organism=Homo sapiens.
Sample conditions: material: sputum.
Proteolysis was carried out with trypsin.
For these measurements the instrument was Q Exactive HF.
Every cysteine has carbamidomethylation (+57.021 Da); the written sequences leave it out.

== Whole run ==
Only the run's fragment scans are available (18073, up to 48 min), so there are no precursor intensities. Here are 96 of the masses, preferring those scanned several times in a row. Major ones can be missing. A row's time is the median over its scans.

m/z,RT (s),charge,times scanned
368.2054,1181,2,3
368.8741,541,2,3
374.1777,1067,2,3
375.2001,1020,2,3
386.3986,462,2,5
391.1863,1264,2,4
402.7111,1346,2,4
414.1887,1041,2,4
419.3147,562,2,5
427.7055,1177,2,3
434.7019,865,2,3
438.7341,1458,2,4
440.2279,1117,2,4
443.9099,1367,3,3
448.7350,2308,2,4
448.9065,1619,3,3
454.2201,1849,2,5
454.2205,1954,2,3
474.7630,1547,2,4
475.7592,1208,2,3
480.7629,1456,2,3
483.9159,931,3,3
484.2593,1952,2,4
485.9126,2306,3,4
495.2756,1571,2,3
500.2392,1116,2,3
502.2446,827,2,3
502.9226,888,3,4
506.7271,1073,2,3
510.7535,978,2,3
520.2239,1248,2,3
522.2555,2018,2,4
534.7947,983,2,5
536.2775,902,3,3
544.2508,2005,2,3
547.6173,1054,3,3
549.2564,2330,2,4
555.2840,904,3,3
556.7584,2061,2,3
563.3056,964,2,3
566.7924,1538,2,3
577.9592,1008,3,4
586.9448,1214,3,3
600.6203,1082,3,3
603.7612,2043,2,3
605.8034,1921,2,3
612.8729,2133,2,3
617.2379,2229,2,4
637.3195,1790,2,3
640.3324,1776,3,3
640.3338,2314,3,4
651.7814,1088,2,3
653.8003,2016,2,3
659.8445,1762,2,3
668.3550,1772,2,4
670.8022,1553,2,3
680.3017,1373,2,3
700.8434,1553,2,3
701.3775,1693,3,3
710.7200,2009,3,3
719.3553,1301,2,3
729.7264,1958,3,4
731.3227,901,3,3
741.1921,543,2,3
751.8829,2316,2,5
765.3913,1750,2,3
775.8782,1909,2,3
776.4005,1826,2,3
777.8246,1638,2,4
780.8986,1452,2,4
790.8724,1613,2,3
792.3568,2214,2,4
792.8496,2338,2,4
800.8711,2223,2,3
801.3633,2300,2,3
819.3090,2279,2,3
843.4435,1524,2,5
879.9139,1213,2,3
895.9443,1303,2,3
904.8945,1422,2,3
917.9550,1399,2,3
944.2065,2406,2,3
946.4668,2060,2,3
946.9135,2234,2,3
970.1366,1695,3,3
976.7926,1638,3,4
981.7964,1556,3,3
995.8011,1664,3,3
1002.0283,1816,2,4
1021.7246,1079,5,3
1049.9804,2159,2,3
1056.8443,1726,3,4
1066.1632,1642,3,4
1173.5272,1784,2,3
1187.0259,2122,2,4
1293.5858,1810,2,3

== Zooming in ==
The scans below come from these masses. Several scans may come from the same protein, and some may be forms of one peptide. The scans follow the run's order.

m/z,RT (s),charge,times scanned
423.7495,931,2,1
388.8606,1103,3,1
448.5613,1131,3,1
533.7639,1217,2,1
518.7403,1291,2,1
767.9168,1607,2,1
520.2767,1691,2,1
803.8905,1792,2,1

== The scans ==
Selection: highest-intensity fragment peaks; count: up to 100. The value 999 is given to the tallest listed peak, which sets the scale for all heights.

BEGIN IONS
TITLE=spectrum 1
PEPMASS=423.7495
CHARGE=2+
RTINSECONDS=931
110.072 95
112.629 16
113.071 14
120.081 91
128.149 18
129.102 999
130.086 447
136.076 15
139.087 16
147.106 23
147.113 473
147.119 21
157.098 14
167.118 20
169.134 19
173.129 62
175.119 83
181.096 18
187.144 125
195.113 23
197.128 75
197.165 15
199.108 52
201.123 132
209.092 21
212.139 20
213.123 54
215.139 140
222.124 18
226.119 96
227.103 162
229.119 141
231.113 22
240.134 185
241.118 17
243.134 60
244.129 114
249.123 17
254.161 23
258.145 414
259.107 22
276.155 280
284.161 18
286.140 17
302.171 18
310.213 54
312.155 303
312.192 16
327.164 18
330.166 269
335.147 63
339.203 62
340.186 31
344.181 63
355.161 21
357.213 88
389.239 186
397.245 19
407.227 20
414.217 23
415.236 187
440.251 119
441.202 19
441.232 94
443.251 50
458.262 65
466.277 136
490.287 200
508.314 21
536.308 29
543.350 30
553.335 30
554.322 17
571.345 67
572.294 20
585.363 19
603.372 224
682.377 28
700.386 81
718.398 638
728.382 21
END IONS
Labelled peaks: y1-H2O = 129.102, y1-NH3 = 130.086, y1 = 147.113, int(LT-CO) = 187.144, int(LT-H2O) = 197.128, int(DL-CO) = 201.123, int(LT) = 215.139, b2-H2O = 226.119, b2-NH3 = 227.103, int(DL) = 229.119, int(IE) = 243.134, b2 = 244.129, y2-H2O = 258.145, y2 = 276.155, int(DLT-H2O) = 312.155, int(DLT) = 330.166, b3-H2O = 339.203, b3-NH3 = 340.186, int(TIE) = 344.181, b3 = 357.213, y3 = 389.239, prec-NH3^2 = 415.236, b4-H2O = 440.251, b4-NH3 = 441.232, int(DLTI) = 443.251, b4 = 458.262, y4 = 490.287, a5 = 543.350, b5-H2O = 553.335, b5-NH3 = 554.322, b5 = 571.345, y5-H2O = 585.363, y5 = 603.372, b6-H2O = 682.377, b6 = 700.386, y6 = 718.398
ID: KDLTIEK (high, 99%)
From: Leukotriene A-4 hydrolase (LTA4H, P09960)

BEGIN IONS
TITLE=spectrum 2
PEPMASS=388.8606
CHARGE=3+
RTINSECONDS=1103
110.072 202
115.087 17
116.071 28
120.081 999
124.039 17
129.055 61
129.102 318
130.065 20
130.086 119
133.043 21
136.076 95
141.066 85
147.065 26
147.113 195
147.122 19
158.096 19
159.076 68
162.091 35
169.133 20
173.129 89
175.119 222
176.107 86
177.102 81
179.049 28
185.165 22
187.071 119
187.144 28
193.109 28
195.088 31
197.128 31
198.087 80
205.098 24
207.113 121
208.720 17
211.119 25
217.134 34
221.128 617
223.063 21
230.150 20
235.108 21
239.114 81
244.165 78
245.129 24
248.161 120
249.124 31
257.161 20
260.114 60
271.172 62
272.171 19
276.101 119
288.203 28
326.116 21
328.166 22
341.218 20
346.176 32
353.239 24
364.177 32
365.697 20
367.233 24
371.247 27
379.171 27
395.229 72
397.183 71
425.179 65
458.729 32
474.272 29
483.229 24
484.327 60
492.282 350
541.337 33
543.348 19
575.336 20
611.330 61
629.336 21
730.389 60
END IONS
Labelled peaks: H immonium = 110.072, y2-NH3^2 = 116.071, F immonium = 120.081, y1-H2O = 129.102, y1-NH3 = 130.086, y1 = 147.113, int(GE-CO) = 159.076, int(FG-CO) = 177.102, int(GE) = 187.071, int(FG) = 205.098, int(TH-CO) = 211.119, int(PF-CO) = 217.134, a2 = 221.128, y2-H2O = 230.150, int(TH) = 239.114, int(PF) = 245.129, y2 = 248.161, b2 = 249.124, int(PFT-H2O) = 328.166, int(PFT) = 346.176, y6^2 = 365.697, y3 = 395.229, int(GETH) = 425.179, y8^2 = 458.729, y4-H2O = 474.272, y4 = 492.282, y5-H2O = 611.330, y5 = 629.336, y6 = 730.389
ID: TFGETHPFTK (high, 99%)
From: Leukotriene A-4 hydrolase (LTA4H, P09960)

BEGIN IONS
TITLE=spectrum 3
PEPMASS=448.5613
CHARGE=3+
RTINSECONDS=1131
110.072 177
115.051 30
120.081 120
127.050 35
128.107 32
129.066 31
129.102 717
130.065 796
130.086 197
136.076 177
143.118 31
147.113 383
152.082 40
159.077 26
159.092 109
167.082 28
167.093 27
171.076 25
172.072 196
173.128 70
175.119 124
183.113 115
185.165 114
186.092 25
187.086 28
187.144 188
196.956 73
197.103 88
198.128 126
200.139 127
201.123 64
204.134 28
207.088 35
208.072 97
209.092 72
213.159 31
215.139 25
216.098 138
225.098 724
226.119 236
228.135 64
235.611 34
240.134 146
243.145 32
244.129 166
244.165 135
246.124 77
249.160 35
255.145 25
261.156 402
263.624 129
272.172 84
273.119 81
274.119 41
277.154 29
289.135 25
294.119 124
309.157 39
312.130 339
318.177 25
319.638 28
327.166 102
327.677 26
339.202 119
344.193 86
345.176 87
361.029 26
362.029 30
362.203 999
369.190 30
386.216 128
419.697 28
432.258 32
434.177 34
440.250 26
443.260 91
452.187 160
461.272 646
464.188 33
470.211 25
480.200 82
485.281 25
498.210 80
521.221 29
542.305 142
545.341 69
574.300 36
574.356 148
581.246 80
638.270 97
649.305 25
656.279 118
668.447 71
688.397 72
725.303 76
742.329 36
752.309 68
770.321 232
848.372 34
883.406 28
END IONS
Labelled peaks: H immonium = 110.072, y1-H2O = 129.102, y1-NH3 = 130.086, y1 = 147.113, int(TG) = 159.077, W immonium = 159.092, int(GN) = 172.072, int(VT-CO) = 173.128, int(VT-H2O) = 183.113, int(LV-CO) = 185.165, a2 = 197.103, int(NL-CO) = 200.139, int(VT) = 201.123, b2-H2O = 207.088, int(LV) = 213.159, int(TN) = 216.098, b2 = 225.098, int(NL) = 228.135, y2-H2O = 243.145, y2-NH3 = 244.129, int(SW-CO) = 246.124, y2 = 261.156, int(TGN) = 273.119, int(SW) = 274.119, b3-H2O = 294.119, b3 = 312.130, b6-H2O^2 = 319.638, y3-H2O = 344.193, y3-NH3 = 345.176, y3 = 362.203, y4-H2O = 443.260, y4 = 461.272, a4 = 470.211, b4-H2O = 480.200, b4 = 498.210, y5 = 574.356, b5-H2O = 581.246, b6-H2O = 638.270, b6 = 656.279, y6 = 688.397, a7 = 742.329, b7-H2O = 752.309, b7 = 770.321, b8 = 883.406
ID: SHSWTGNLVTNK (high, 99%)
From: Leukotriene A-4 hydrolase (LTA4H, P09960)

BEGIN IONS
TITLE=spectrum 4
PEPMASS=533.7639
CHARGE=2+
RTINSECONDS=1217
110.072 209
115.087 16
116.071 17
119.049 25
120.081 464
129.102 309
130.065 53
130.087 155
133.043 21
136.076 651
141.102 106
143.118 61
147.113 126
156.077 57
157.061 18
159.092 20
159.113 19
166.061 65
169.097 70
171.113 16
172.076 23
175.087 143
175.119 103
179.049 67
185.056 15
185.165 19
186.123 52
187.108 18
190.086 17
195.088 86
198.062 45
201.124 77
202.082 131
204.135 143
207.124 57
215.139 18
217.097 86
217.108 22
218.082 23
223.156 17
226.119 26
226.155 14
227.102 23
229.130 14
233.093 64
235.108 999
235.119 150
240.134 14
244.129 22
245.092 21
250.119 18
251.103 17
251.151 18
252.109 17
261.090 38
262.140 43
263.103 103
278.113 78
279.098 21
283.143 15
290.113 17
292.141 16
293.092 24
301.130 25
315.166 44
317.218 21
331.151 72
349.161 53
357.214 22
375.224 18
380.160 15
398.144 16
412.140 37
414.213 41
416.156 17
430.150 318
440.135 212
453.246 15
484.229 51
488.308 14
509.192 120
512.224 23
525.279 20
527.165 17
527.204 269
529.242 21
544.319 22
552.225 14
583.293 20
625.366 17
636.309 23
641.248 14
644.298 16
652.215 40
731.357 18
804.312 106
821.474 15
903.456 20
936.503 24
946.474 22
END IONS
Labelled peaks: H immonium = 110.072, y1-H2O = 129.102, y1-NH3 = 130.087, Y immonium = 136.076, y1 = 147.113, y2-H2O = 244.129, a2 = 251.103, b2-H2O = 261.090, y2 = 262.140, b2 = 279.098, b4^2 = 290.113, y3-H2O = 357.214, y3 = 375.224, y4 = 488.308, y5 = 625.366, y7 = 903.456
ID: YDYHLIDK (fairly high, 95%)
From: Transcobalamin-1 (TCN1, P20061)

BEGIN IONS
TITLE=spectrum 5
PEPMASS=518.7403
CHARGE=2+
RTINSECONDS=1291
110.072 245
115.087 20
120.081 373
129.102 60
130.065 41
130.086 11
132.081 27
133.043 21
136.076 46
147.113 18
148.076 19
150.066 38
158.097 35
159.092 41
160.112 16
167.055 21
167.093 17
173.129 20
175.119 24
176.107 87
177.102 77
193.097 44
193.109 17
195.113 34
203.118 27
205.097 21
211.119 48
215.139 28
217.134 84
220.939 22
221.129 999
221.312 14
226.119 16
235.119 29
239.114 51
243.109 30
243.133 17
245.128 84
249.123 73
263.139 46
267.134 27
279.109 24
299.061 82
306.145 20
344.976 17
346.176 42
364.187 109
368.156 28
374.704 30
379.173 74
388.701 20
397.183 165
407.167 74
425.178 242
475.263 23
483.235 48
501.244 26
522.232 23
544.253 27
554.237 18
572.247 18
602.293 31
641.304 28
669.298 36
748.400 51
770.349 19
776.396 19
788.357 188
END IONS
Compared with scan 2, this peptide measures about 128.09 Da lighter. Recurring here: scan 2's b2. Shifted by that mass: that scan's y3 to 267.134 (y2 here), y4 to 364.187 (y3 here), y5 to 501.244 (y4 here), y6 to 602.293 (y5 here).
Labelled peaks: H immonium = 110.072, F immonium = 120.081, int(FG-CO) = 177.102, int(FG) = 205.097, int(TH-CO) = 211.119, int(PF-CO) = 217.134, a2 = 221.129, int(HP) = 235.119, int(TH) = 239.114, int(PF) = 245.128, b2 = 249.123, y2 = 267.134, b3 = 306.145, y3-H2O = 346.176, y3 = 364.187, int(ETH) = 368.156, int(GETH) = 425.178, y4-H2O = 483.235, y4 = 501.244, y5 = 602.293, b7 = 770.349, y7 = 788.357
ID: TFGETHPFT (high, 99%)
From: Leukotriene A-4 hydrolase (LTA4H, P09960)

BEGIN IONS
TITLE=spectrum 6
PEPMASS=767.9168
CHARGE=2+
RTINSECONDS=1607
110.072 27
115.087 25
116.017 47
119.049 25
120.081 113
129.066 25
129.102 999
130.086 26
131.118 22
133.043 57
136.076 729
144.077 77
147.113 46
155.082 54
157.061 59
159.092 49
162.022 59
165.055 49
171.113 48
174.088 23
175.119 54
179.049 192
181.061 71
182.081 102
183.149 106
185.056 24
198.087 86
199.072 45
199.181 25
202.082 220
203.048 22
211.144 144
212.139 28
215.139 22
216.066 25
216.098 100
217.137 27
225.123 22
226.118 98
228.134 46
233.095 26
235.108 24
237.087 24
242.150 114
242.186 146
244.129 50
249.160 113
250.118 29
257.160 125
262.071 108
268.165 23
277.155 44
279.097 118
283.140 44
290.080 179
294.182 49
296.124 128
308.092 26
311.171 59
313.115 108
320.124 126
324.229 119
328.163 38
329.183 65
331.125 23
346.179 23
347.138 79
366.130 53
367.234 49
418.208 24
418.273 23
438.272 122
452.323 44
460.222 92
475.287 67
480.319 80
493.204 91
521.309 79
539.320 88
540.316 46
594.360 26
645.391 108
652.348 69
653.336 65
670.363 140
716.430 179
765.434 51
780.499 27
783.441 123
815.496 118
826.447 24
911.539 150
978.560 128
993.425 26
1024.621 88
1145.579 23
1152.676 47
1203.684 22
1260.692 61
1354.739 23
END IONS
Labelled peaks: Y immonium = 136.076, y1 = 182.081, b2 = 242.186, y2-NH3 = 279.097, y2 = 296.124, int(LNT-H2O) = 311.171, int(PLL) = 324.229, int(LNT) = 329.183, int(TMI) = 346.179, int(NTM) = 347.138, y3-NH3 = 366.130, int(PLLN) = 438.272, b4 = 452.323, int(LNTM) = 460.222, y4-H2O = 493.204, int(PLLNT) = 539.320, int(PLLNTM) = 670.363, b7 = 780.499, b8 = 911.539, b9 = 1024.621, b10 = 1152.676
ID: LKPLLNTMIQSNY (fairly high, 95%)
From: Transcobalamin-1 (TCN1, P20061)

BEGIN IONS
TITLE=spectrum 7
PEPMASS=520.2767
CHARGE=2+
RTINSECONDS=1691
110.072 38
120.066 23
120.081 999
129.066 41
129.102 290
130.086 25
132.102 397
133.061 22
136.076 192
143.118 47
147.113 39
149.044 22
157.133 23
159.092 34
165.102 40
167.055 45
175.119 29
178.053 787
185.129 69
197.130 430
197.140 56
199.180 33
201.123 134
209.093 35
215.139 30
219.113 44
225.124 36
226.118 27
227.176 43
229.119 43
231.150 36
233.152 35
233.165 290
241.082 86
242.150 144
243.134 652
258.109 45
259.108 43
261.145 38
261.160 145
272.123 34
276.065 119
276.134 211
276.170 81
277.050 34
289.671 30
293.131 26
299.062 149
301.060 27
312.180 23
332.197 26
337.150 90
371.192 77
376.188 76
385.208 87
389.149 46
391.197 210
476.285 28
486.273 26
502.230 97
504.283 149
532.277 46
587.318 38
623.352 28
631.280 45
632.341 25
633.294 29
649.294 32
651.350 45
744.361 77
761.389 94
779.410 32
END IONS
Labelled peaks: F immonium = 120.081, y1 = 132.102, y2-H2O = 243.134, y2 = 261.145, b2 = 276.170, y3-H2O = 371.192, int(DIF) = 376.188, b3 = 391.197, a4 = 476.285, b4-H2O = 486.273, b4 = 504.283, a5 = 623.352, b5 = 651.350, b6 = 779.410
ID: FKDIFQEI (high, 99%)
From: Isocitrate dehydrogenase [NADP] cytoplasmic (IDH1, O75874) (or a close relative)

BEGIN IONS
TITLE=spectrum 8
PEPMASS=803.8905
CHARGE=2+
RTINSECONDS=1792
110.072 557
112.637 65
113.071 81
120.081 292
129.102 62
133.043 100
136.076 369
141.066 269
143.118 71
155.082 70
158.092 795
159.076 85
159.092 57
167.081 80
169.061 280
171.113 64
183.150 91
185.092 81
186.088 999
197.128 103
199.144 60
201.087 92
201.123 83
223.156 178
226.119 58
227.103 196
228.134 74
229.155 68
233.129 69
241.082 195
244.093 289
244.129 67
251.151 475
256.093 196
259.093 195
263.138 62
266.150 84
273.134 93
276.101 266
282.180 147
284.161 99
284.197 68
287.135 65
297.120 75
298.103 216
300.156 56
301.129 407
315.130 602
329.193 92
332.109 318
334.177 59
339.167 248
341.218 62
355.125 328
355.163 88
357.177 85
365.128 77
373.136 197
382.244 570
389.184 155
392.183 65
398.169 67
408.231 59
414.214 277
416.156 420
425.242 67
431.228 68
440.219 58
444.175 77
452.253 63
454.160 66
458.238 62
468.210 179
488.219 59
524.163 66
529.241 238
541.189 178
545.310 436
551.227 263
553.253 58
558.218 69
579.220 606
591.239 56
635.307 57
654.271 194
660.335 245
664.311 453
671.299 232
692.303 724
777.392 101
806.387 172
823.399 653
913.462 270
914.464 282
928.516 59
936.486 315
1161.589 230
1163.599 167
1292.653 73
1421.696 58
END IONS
Labelled peaks: H immonium = 110.072, Y immonium = 136.076, a2 = 158.092, b2-NH3 = 169.061, b2 = 186.088, a3 = 287.135, b3-H2O = 297.120, b3-NH3 = 298.103, b3 = 315.130, int(ENL-H2O) = 339.167, int(NLI) = 341.218, int(EEN-H2O) = 355.125, int(ENL) = 357.177, int(EEN) = 373.136, y3 = 382.244, int(IYD) = 392.183, int(YHL) = 414.214, int(DYH) = 416.156, b4 = 444.175, int(DYHL) = 529.241, b5-NH3 = 541.189, y4 = 545.310, b5 = 558.218, int(YDYH) = 579.220, b6-NH3 = 654.271, y5 = 660.335, b6 = 671.299, y6 = 823.399, y7 = 936.486, y9 = 1163.599, y10 = 1292.653, y11 = 1421.696
ID: NAEENLIYDYHLI (high, 99%)
From: Transcobalamin-1 (TCN1, P20061)

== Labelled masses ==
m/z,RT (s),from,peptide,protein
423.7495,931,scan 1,KDLTIEK,LTA4H
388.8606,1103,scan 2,TFGETHPFTK,LTA4H
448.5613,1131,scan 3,SHSWTGNLVTNK,LTA4H
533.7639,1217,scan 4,YDYHLIDK,TCN1
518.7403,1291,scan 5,TFGETHPFT,LTA4H
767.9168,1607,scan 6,LKPLLNTMIQSNY,TCN1
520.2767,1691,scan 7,FKDIFQEI,IDH1 (or a close relative)
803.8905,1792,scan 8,NAEENLIYDYHLI,TCN1

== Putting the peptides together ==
- Scans 1, 2, 3 and 5: 4 peptides of Leukotriene A-4 hydrolase (LTA4H, P09960). These scans cover residues 58-64, 299-310 and 356-365 of its 611 residues.
- Scans 4, 6 and 8: 3 peptides of Transcobalamin-1 (TCN1, P20061). These scans cover residues 36-48 and 107-121 of its 433 residues.